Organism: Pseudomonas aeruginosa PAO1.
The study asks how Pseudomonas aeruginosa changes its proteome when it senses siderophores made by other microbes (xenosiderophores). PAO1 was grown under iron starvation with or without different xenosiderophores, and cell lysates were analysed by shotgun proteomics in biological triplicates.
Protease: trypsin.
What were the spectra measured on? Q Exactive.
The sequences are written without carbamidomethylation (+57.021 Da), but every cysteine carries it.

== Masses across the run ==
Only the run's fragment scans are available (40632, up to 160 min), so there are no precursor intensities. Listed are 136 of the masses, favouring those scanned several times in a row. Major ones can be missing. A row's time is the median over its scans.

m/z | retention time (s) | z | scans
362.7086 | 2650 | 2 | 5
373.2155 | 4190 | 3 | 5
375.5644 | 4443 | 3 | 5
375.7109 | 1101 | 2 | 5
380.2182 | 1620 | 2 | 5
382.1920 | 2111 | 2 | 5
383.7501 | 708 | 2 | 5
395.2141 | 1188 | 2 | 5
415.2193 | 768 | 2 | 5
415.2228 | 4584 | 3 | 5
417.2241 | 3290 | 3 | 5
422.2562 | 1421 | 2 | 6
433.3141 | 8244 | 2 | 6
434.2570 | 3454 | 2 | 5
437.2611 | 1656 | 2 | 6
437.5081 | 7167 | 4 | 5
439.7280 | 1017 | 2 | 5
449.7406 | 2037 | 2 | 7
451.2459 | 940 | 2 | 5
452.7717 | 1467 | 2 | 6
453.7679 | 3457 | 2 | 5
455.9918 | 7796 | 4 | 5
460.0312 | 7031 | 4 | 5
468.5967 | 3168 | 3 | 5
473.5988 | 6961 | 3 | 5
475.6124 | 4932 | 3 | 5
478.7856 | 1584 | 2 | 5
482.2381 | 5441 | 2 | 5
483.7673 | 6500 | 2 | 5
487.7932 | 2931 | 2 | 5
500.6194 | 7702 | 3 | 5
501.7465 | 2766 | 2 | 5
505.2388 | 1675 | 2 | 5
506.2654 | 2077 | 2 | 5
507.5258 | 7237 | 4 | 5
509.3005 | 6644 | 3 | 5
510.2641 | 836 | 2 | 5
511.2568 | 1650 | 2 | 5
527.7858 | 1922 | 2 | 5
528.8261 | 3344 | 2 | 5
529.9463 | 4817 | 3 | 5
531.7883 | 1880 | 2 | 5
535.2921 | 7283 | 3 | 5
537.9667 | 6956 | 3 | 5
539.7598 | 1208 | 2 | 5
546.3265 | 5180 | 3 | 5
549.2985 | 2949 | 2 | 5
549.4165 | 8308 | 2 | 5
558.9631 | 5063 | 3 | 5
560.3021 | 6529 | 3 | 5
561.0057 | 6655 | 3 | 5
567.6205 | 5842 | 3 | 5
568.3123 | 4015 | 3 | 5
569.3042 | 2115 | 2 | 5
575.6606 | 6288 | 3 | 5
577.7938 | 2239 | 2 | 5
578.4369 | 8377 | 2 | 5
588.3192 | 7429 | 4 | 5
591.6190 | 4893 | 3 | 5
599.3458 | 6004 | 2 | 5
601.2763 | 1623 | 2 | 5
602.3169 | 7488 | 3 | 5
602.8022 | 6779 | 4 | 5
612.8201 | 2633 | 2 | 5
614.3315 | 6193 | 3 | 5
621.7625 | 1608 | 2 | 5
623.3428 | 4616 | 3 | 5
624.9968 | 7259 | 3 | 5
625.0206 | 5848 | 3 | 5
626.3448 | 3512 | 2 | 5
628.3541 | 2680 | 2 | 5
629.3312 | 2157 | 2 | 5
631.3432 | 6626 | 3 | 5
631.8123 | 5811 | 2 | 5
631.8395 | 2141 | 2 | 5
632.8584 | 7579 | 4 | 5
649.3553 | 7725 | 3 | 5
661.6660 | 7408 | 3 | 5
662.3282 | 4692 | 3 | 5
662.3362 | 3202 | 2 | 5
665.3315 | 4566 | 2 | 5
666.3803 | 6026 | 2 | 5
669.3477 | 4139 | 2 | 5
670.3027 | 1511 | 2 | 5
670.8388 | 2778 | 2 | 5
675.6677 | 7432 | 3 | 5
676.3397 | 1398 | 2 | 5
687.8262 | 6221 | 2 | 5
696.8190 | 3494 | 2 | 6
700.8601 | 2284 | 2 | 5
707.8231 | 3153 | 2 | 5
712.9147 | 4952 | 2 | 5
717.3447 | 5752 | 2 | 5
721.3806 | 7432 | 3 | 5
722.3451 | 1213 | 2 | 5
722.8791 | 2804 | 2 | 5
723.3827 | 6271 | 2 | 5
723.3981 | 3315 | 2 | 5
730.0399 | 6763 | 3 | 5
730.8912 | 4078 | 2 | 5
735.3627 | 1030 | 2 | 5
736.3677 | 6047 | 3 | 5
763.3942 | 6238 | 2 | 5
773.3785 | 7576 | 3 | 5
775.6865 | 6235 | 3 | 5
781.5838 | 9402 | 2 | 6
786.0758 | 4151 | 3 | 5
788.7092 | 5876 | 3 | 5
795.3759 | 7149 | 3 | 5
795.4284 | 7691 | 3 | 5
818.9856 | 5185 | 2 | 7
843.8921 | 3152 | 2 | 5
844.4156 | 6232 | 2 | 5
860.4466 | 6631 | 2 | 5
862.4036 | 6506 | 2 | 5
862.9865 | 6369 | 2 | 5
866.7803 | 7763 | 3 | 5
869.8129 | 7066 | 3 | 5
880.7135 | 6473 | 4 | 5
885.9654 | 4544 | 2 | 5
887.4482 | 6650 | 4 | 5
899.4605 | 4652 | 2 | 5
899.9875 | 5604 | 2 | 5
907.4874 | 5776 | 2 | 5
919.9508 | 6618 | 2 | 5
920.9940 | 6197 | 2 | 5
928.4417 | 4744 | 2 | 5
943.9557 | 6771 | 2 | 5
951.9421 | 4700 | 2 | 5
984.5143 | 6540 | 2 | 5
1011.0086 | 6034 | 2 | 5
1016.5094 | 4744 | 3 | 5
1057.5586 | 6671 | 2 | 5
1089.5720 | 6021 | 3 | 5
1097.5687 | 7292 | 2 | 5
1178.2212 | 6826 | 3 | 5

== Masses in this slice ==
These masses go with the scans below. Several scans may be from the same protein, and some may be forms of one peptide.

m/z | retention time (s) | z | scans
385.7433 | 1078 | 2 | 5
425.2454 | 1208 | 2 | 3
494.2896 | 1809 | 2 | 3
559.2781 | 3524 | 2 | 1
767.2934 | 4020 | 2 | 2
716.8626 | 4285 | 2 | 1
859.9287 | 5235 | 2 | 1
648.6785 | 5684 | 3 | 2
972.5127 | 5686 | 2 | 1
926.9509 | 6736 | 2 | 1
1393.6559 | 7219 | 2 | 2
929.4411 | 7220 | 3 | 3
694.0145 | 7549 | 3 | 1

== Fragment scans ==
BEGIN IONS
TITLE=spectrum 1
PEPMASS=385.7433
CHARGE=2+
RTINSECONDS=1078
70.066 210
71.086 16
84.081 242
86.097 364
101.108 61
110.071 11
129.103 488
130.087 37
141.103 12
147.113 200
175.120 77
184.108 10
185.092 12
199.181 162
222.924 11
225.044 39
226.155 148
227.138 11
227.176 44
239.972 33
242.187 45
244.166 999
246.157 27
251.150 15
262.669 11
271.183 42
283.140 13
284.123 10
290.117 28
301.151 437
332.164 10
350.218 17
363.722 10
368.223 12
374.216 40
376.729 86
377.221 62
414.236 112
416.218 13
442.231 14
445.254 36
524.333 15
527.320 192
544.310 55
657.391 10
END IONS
Assignment: ILKGDPK
Reliability: 0.99
Source protein: (S)-ureidoglycine aminohydrolase cupin domain-containing protein (PA5314, Q9HTP0)
Fragment matches: 70.07: imm P; 84.08: imm K-NH3; 86.10: imm L/I; 101.11: imm K; 129.10: y1-H2O; 130.09: y1-NH3; 147.11: y1; 199.18: a2; 226.16: y2-H2O; 227.14: y2-NH3; 227.18: b2; 242.19: internal LK; 244.17: y2; 301.15: internal KGD; 414.24: internal LKGD; 416.22: y4; 527.32: b5; 544.31: y5; 657.39: y6

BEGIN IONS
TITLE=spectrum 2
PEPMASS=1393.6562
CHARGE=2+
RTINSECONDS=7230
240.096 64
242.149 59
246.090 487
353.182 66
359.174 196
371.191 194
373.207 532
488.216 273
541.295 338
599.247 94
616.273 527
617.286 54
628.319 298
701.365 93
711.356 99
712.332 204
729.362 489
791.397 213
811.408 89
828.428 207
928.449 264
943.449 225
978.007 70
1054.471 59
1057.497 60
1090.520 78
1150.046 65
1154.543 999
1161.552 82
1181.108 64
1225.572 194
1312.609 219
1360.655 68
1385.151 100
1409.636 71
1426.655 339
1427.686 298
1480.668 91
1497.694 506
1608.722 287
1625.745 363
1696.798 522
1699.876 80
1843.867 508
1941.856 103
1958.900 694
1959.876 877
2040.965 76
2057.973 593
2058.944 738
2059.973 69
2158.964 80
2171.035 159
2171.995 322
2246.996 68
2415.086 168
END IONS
Assignment: MNIEQIVDFAQANSAPEHYSPAPEK
Reliability: 0.99
Source protein: (S)-ureidoglycine aminohydrolase cupin domain-containing protein (PA5314, Q9HTP0)
Fragment matches: 242.15: internal QI; 246.09: b2; 353.18: internal SPAP; 359.17: b3; 371.19: internal IEQ; 373.21: y3; 488.22: b4; 541.30: y5; 599.25: b5-NH3; 616.27: b5; 628.32: y6; 701.37: a6; 711.36: b6-H2O; 712.33: b6-NH3; 729.36: b6; 791.40: y7; 811.41: b7-NH3; 828.43: b7; 928.45: y8; 943.45: b8; 1057.50: y9; 1090.52: b9; 1150.05: y21^2; 1154.54: y10; 1161.55: b10; 1225.57: y11; 1312.61: y12; 1360.66: b12; 1385.15: p-NH3^2; 1409.64: y13-NH3; 1426.66: y13; 1480.67: y14-NH3; 1497.69: y14; 1608.72: y15-NH3; 1625.75: y15; 1696.80: y16; 1843.87: y17; 1941.86: y18-NH3; 1958.90: y18; 2057.97: y19; 2158.96: b19; 2171.04: y20

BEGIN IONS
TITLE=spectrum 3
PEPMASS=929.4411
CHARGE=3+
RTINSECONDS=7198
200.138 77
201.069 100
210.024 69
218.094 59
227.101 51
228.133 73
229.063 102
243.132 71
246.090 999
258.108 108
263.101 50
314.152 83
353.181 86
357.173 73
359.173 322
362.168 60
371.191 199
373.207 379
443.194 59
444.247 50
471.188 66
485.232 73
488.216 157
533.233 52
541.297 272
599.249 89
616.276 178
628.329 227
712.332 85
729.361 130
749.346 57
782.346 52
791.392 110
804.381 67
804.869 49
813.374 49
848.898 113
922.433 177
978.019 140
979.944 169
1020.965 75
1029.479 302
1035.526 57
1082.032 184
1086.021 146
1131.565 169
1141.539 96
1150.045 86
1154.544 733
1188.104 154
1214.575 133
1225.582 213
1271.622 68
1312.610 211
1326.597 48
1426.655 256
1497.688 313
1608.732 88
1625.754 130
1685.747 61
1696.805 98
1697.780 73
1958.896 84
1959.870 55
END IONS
The same neutral mass as scan 2, in a different charge state. Recurring here: that scan's y10, y11, y12, y13, y14, y15, y18 and y21^2.
Assignment: MNIEQIVDFAQANSAPEHYSPAPEK
Reliability: 0.99
Source protein: (S)-ureidoglycine aminohydrolase cupin domain-containing protein (PA5314, Q9HTP0)
Fragment matches: 200.14: internal NI-CO; 218.09: a2; 227.10: internal PE; 228.13: internal NI; 229.06: b2-NH3; 243.13: internal IE; 246.09: b2; 258.11: internal EQ; 263.10: internal DF; 353.18: internal SPAP; 357.17: internal NIE; 359.17: b3; 362.17: internal VDF; 371.19: internal IEQ; 373.21: y3; 444.25: y4; 471.19: b4-NH3; 485.23: internal NIEQ; 488.22: b4; 541.30: y5; 599.25: b5-NH3; 616.28: b5; 628.33: y6; 712.33: b6-NH3; 729.36: b6; 749.35: y14^2; 791.39: y7; 804.38: y15-H2O^2; 804.87: y15-NH3^2; 813.37: y15^2; 848.90: y16^2; 922.43: y17^2; 979.94: y18^2; 1020.97: y19-NH3^2; 1029.48: y19^2; 1086.02: y20^2; 1141.54: y21-NH3^2; 1150.05: y21^2; 1154.54: y10; 1214.58: y22^2; 1225.58: y11; 1312.61: y12; 1426.66: y13; 1497.69: y14; 1608.73: y15-NH3; 1625.75: y15; 1958.90: y18

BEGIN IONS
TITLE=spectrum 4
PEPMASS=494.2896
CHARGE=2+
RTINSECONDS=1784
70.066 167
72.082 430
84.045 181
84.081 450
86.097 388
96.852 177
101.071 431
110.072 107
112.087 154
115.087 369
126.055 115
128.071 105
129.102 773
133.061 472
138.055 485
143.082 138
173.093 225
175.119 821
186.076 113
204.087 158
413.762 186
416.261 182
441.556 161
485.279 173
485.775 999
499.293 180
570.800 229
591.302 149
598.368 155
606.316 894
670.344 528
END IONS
Assignment: unknown

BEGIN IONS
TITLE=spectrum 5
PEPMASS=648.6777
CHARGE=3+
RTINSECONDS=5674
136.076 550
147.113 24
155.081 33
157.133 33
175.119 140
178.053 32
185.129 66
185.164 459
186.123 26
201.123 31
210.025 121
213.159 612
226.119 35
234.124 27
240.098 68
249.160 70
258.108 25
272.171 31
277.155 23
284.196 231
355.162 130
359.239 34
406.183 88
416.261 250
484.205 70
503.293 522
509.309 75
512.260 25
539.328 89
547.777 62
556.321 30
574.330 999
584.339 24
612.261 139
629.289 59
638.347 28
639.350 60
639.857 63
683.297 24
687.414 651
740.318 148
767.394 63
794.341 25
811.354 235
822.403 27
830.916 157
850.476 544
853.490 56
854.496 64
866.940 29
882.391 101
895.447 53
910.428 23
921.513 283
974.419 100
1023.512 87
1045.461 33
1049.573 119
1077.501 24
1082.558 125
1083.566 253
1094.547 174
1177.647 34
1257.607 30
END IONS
Assignment: VLAPGAEEQQAYLASGAIR
Reliability: 0.99
Source protein: ABC transporter substrate-binding protein (PA2328, Q9I1F0)
Fragment matches: 136.08: imm Y; 155.08: internal PG; 157.13: internal LA-CO; 175.12: y1; 185.13: internal LA; 185.16: a2; 213.16: b2; 226.12: internal APG; 240.10: internal EQ-H2O; 249.16: internal YL-CO; 258.11: internal EQ; 277.16: internal YL; 284.20: b3; 355.16: internal PGAE; 359.24: y3; 416.26: y4; 484.21: internal PGAEE; 503.29: y5; 509.31: b6; 556.32: y6-H2O; 574.33: y6; 612.26: internal PGAEEQ; 638.35: b7; 687.41: y7; 767.39: b8; 822.40: y16-NH3^2; 830.92: y16^2; 850.48: y8; 895.45: b9; 921.51: y9; 1023.51: b10; 1049.57: y10; 1094.55: b11; 1257.61: b12

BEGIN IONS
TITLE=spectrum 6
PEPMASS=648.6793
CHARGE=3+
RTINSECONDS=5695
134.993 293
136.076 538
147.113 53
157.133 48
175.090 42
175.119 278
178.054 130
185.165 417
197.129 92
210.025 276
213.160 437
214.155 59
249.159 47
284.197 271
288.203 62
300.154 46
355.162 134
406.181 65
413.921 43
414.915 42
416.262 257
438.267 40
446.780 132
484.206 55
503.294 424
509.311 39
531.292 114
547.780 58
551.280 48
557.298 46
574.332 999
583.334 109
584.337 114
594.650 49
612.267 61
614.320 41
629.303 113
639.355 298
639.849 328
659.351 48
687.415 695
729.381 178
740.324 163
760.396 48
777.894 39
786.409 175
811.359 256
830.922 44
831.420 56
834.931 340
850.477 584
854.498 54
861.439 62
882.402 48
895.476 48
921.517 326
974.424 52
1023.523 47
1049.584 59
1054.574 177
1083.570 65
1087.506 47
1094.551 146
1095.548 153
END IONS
Same precursor as scan 5 and at about the same time. Recurring here: that scan's y4, y5, y6, y7, y8, y9, y10 and y16^2.
Assignment: VLAPGAEEQQAYLASGAIR
Reliability: 0.99
Source protein: ABC transporter substrate-binding protein (PA2328, Q9I1F0)
Fragment matches: 136.08: imm Y; 175.12: y1; 185.17: a2; 213.16: b2; 284.20: b3; 288.20: y2; 355.16: internal PGAE; 416.26: y4; 438.27: b5; 484.21: internal PGAEE; 503.29: y5; 509.31: b6; 557.30: y6-NH3; 574.33: y6; 612.27: internal PGAEEQ; 687.42: y7; 830.92: y16^2; 831.42: y16^2 iso1; 850.48: y8; 921.52: y9; 1023.52: b10; 1049.58: y10; 1094.55: b11; 1095.55: b11 iso1

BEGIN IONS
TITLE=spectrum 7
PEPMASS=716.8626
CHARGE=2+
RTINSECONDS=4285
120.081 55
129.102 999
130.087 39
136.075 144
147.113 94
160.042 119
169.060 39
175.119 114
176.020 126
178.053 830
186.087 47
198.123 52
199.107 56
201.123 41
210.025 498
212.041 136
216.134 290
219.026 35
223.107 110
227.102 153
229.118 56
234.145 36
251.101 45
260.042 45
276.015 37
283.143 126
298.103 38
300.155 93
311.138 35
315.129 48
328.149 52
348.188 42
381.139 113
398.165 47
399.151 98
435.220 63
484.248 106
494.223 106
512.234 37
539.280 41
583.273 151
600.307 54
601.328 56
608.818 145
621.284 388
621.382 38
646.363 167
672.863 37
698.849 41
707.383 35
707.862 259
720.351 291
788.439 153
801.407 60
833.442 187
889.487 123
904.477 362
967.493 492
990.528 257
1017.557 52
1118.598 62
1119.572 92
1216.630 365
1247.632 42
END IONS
Assignment: QGETLALVGESGSGK
Reliability: 0.90
Source protein: ABC-type dipeptide transporter (PA1807, Q9I2T7)
Fragment matches: 129.10: y1-H2O; 130.09: y1-NH3; 147.11: y1; 169.06: b2-NH3; 186.09: b2; 298.10: b3-NH3; 315.13: b3; 348.19: y4; 398.17: b4-H2O; 399.15: b4-NH3; 435.22: y5; 512.23: b5-NH3; 583.27: b6-NH3; 600.31: b6; 621.28: y7; 707.86: p-H2O^2; 720.35: y8; 833.44: y9; 904.48: y10; 1017.56: y11; 1118.60: y12; 1247.63: y13

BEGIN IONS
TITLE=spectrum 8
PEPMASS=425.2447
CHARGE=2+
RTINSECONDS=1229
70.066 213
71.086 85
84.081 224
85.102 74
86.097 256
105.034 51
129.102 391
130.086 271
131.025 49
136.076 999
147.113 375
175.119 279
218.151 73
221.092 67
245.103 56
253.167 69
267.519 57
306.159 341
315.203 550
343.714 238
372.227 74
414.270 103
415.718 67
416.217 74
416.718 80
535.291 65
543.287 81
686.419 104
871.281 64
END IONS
Assignment: YGSKVPAK
Reliability: 0.99
Source protein: ABC transporter substrate-binding protein (PA2328, Q9I1F0)
Fragment matches: 70.07: imm P; 84.08: imm K-NH3; 129.10: y1-H2O; 130.09: y1-NH3; 136.08: imm Y; 147.11: y1; 218.15: y2; 221.09: b2; 315.20: y3; 343.71: y7^2; 372.23: internal GSKV; 414.27: y4; 535.29: b5; 686.42: y7

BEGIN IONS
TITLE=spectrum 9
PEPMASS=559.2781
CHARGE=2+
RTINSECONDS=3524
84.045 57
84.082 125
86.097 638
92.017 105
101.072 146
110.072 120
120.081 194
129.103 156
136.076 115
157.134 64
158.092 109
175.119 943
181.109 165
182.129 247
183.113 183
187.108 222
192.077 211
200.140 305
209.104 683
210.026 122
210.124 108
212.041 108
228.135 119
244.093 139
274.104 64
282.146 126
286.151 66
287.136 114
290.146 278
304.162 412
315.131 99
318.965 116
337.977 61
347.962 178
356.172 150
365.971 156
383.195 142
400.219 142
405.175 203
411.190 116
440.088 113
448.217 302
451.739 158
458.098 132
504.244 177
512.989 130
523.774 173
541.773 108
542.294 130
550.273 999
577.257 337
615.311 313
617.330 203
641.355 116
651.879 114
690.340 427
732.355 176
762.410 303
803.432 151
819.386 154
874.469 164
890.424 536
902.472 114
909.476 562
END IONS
Assignment: QVASDLVDDR
Reliability: 0.99
Source protein: ABC transporter substrate-binding protein (PA2328, Q9I1F0)
Fragment matches: 84.05: imm Q-NH3; 86.10: imm L/I; 101.07: a1; 158.09: y1-NH3; 175.12: y1; 200.14: a2; 210.12: b2-H2O; 228.14: b2; 274.10: internal ASD; 282.15: b3-NH3; 290.15: y2; 405.18: y3; 504.24: y4; 550.27: p-H2O^2; 617.33: y5; 732.36: y6; 819.39: y7; 890.42: y8

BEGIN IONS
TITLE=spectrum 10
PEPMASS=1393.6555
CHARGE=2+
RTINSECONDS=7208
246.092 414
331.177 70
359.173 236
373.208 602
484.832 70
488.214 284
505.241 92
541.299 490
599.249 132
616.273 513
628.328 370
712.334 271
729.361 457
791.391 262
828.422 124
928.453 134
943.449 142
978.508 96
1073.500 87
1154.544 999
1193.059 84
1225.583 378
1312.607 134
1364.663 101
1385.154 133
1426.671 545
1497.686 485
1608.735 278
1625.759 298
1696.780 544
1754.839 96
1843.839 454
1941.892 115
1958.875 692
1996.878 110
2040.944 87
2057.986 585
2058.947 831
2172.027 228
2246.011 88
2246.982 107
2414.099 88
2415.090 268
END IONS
The same precursor as scan 2 and at about the same time. Recurring here: that scan's y12, y13, y14, y15, y16, y17, y18 and y19.
Assignment: MNIEQIVDFAQANSAPEHYSPAPEK
Reliability: 0.99
Source protein: (S)-ureidoglycine aminohydrolase cupin domain-containing protein (PA5314, Q9HTP0)
Fragment matches: 246.09: b2; 331.18: a3; 359.17: b3; 373.21: y3; 488.21: b4; 541.30: y5; 599.25: b5-NH3; 616.27: b5; 628.33: y6; 712.33: b6-NH3; 729.36: b6; 791.39: y7; 828.42: b7; 928.45: y8; 943.45: b8; 1073.50: b9-NH3; 1154.54: y10; 1225.58: y11; 1312.61: y12; 1385.15: p-NH3^2; 1426.67: y13; 1497.69: y14; 1608.74: y15-NH3; 1625.76: y15; 1696.78: y16; 1843.84: y17; 1941.89: y18-NH3; 1958.88: y18; 2040.94: y19-NH3; 2057.99: y19; 2246.01: b20; 2414.10: b22

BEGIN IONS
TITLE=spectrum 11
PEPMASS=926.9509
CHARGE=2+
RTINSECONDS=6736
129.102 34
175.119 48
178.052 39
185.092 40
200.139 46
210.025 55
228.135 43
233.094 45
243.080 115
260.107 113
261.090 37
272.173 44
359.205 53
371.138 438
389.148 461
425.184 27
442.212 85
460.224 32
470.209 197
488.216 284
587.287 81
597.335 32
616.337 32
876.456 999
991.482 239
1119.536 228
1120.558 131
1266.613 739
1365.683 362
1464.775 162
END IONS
Assignment: EMQVVFQDPYGSLSPR
Reliability: 0.99
Source protein: ABC-type dipeptide transporter (PA1807, Q9I2T7)
Fragment matches: 175.12: y1; 185.09: internal SP; 200.14: internal QV-CO; 228.14: internal QV; 233.09: a2; 243.08: b2-H2O; 260.11: internal MQ; 261.09: b2; 272.17: y2; 359.21: y3; 371.14: b3-H2O; 389.15: b3; 460.22: a4; 470.21: b4-H2O; 488.22: b4; 587.29: b5; 616.34: y6; 876.46: y8; 991.48: y9; 1119.54: y10; 1266.61: y11; 1365.68: y12

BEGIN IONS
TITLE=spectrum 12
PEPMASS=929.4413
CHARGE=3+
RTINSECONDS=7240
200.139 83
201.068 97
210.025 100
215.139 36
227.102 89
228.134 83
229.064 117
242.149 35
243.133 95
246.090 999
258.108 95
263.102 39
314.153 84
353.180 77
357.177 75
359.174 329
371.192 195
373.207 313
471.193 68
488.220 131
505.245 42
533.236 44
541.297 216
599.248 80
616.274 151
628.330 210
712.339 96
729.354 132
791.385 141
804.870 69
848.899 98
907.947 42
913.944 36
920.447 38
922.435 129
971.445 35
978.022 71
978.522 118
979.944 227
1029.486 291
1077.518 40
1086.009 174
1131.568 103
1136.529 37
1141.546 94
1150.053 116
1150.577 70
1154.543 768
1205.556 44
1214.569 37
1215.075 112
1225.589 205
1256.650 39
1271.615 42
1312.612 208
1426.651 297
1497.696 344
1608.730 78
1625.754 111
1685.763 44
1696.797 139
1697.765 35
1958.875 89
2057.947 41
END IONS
The same precursor as scan 3. Recurring here: scan 3's y16^2, y17^2, y18, y18^2, y19^2, y20^2, y21^2 and y22^2.
Assignment: MNIEQIVDFAQANSAPEHYSPAPEK
Reliability: 0.99
Source protein: (S)-ureidoglycine aminohydrolase cupin domain-containing protein (PA5314, Q9HTP0)
Fragment matches: 200.14: internal NI-CO; 215.14: internal IE-CO; 227.10: internal PE; 228.13: internal NI; 229.06: b2-NH3; 242.15: internal QI; 243.13: internal IE; 246.09: b2; 258.11: internal EQ; 263.10: internal DF; 353.18: internal SPAP; 357.18: internal NIE; 359.17: b3; 371.19: internal IEQ; 373.21: y3; 471.19: b4-NH3; 488.22: b4; 541.30: y5; 599.25: b5-NH3; 616.27: b5; 628.33: y6; 712.34: b6-NH3; 729.35: b6; 791.39: y7; 804.87: y15-NH3^2; 848.90: y16^2; 922.44: y17^2; 971.45: y18-NH3^2; 979.94: y18^2; 1029.49: y19^2; 1077.52: y20-NH3^2; 1086.01: y20^2; 1136.53: y10-H2O; 1141.55: y21-NH3^2; 1150.05: y21^2; 1154.54: y10; 1205.56: y22-H2O^2; 1214.57: y22^2; 1225.59: y11; 1271.62: b11-H2O; 1312.61: y12; 1426.65: y13; 1497.70: y14; 1608.73: y15-NH3; 1625.75: y15; 1696.80: y16; 1958.88: y18; 2057.95: y19

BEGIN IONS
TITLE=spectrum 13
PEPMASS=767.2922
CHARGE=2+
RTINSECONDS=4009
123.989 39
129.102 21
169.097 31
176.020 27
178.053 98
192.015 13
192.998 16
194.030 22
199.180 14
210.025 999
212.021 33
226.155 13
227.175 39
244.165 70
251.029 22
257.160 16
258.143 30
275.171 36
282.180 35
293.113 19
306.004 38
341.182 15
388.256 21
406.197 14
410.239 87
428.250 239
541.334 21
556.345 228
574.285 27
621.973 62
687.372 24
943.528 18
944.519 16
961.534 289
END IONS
Assignment: not identified

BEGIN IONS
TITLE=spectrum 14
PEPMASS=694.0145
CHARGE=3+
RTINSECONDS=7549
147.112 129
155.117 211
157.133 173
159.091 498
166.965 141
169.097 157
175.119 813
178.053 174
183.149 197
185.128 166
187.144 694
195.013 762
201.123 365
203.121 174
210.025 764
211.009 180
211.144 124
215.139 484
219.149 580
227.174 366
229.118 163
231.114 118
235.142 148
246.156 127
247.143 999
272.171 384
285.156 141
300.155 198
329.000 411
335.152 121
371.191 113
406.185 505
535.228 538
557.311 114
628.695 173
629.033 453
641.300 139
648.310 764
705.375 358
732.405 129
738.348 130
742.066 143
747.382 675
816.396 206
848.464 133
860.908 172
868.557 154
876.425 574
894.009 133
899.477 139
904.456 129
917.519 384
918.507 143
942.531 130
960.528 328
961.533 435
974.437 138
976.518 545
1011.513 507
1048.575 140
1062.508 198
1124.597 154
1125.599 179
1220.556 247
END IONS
Assignment: FVIPAGFQGTWEVLEACR
Reliability: 0.99
Source protein: (S)-ureidoglycine aminohydrolase cupin domain-containing protein (PA5314, Q9HTP0)
Fragment matches: 159.09: imm W; 175.12: y1; 219.15: a2; 247.14: b2; 335.15: y2; 406.19: y3; 535.23: y4; 648.31: y5; 732.41: b7; 747.38: y6; 860.91: y15^2; 876.43: y7; 899.48: b9-H2O; 1062.51: y8; 1220.56: y10

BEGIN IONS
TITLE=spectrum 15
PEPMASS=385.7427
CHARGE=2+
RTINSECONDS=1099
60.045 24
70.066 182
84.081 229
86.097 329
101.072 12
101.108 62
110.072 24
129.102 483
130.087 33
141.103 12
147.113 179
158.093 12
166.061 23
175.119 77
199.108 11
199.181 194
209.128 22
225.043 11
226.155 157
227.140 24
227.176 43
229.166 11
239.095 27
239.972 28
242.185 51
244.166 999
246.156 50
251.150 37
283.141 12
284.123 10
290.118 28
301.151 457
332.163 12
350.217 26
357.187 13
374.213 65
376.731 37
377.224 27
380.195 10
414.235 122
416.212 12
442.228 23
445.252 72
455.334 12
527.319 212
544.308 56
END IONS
Same precursor as scan 1 and at about the same time. Recurring here: that scan's b2, b5, y1, y2, y4 and y5.
Assignment: ILKGDPK
Reliability: 0.98
Source protein: (S)-ureidoglycine aminohydrolase cupin domain-containing protein (PA5314, Q9HTP0)
Fragment matches: 70.07: imm P; 84.08: imm K-NH3; 86.10: imm L/I; 101.11: imm K; 129.10: y1-H2O; 130.09: y1-NH3; 147.11: y1; 199.18: a2; 226.16: y2-H2O; 227.14: y2-NH3; 227.18: b2; 242.19: internal LK; 244.17: y2; 301.15: internal KGD; 414.24: internal LKGD; 416.21: y4; 527.32: b5; 544.31: y5

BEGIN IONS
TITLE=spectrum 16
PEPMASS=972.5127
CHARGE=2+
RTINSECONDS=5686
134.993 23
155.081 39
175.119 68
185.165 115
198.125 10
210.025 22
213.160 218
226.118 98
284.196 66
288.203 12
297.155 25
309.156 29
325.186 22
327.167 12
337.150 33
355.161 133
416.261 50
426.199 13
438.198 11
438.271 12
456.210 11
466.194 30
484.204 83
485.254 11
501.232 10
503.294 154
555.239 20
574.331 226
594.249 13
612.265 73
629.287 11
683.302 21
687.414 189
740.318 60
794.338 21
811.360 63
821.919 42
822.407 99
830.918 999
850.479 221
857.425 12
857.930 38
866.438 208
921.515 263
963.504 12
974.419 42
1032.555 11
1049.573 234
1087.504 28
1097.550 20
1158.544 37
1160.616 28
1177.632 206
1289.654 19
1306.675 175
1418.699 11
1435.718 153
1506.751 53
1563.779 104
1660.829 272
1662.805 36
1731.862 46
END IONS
The same neutral mass as scan 5, at another charge and at about the same time. Recurring here: that scan's y4, y5, y6, y7, y8, y9, y10 and y16^2.
Assignment: VLAPGAEEQQAYLASGAIR
Reliability: 0.99
Source protein: ABC transporter substrate-binding protein (PA2328, Q9I1F0)
Fragment matches: 155.08: internal PG; 175.12: y1; 185.17: a2; 213.16: b2; 226.12: internal APG; 284.20: b3; 288.20: y2; 297.16: internal APGA; 355.16: internal PGAE; 416.26: y4; 438.27: b5; 484.20: internal PGAEE; 503.29: y5; 574.33: y6; 612.27: internal PGAEEQ; 687.41: y7; 821.92: y16-H2O^2; 822.41: y16-NH3^2; 830.92: y16^2; 850.48: y8; 857.43: y17-H2O^2; 857.93: y17-NH3^2; 866.44: y17^2; 921.52: y9; 963.50: p-H2O^2; 1032.56: y10-NH3; 1049.57: y10; 1160.62: y11-NH3; 1177.63: y11; 1289.65: y12-NH3; 1306.68: y12; 1418.70: y13-NH3; 1435.72: y13; 1506.75: y14; 1563.78: y15; 1660.83: y16; 1731.86: y17

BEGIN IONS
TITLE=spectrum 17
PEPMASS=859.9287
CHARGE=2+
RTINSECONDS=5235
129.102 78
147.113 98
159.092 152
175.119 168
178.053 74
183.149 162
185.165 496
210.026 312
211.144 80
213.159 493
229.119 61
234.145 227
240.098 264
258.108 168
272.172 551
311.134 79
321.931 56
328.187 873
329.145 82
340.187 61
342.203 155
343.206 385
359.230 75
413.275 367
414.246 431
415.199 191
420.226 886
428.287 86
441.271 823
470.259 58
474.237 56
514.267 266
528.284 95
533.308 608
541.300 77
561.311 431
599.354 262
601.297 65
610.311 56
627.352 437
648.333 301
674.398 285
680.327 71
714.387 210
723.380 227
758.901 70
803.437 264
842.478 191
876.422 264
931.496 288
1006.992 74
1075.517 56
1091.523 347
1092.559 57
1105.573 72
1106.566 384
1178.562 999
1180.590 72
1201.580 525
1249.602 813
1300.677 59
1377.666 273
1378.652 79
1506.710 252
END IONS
Assignment: IVEQASCQELFAAPR
Reliability: 0.99
Source protein: ABC-type dipeptide transporter (PA1807, Q9I2T7)
Fragment matches: 175.12: y1; 185.17: a2; 213.16: b2; 229.12: internal VE; 240.10: internal EQ-H2O; 258.11: internal EQ; 272.17: y2; 311.13: internal EQA-H2O; 329.15: internal EQA; 342.20: b3; 343.21: y3; 414.25: y4; 470.26: b4; 541.30: b5; 561.31: y5; 610.31: b6-H2O; 674.40: y6; 680.33: y12-H2O^2; 803.44: y7; 931.50: y8; 1091.52: y9; 1178.56: y10; 1249.60: y11; 1377.67: y12; 1506.71: y13

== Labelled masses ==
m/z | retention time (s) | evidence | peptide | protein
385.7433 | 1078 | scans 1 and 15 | ILKGDPK | (S)-ureidoglycine aminohydrolase cupin domain-containing protein (Q9HTP0)
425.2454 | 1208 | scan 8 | YGSKVPAK | ABC transporter substrate-binding protein (Q9I1F0)
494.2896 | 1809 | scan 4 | unassigned | -
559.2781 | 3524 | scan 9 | QVASDLVDDR | ABC transporter substrate-binding protein (Q9I1F0)
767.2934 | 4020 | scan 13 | unassigned | -
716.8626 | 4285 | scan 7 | QGETLALVGESGSGK | ABC-type dipeptide transporter (Q9I2T7)
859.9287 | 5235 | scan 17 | IVEQASCQELFAAPR | ABC-type dipeptide transporter (Q9I2T7)
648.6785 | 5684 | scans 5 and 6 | VLAPGAEEQQAYLASGAIR | ABC transporter substrate-binding protein (Q9I1F0)
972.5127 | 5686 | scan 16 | VLAPGAEEQQAYLASGAIR | ABC transporter substrate-binding protein (Q9I1F0)
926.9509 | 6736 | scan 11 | EMQVVFQDPYGSLSPR | ABC-type dipeptide transporter (Q9I2T7)
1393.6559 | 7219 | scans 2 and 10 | MNIEQIVDFAQANSAPEHYSPAPEK | (S)-ureidoglycine aminohydrolase cupin domain-containing protein (Q9HTP0)
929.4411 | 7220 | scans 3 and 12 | MNIEQIVDFAQANSAPEHYSPAPEK | (S)-ureidoglycine aminohydrolase cupin domain-containing protein (Q9HTP0)
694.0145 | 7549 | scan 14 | FVIPAGFQGTWEVLEACR | (S)-ureidoglycine aminohydrolase cupin domain-containing protein (Q9HTP0)

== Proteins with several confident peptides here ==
- Scans 1, 2, 3, 10, 12, 14 and 15: 3 peptides of (S)-ureidoglycine aminohydrolase cupin domain-containing protein (PA5314, Q9HTP0). These scans cover residues 1-32 and 93-110 of its 120 residues.
- Scans 5, 6, 8, 9 and 16: 3 peptides of ABC transporter substrate-binding protein (PA2328, Q9I1F0). These scans cover residues 109-116, 297-315 and 361-370 of its 399 residues.
- Scans 7, 11 and 17: 3 peptides of ABC-type dipeptide transporter (PA1807, Q9I2T7). These scans cover residues 34-48, 235-249 and 362-377 of its 536 residues.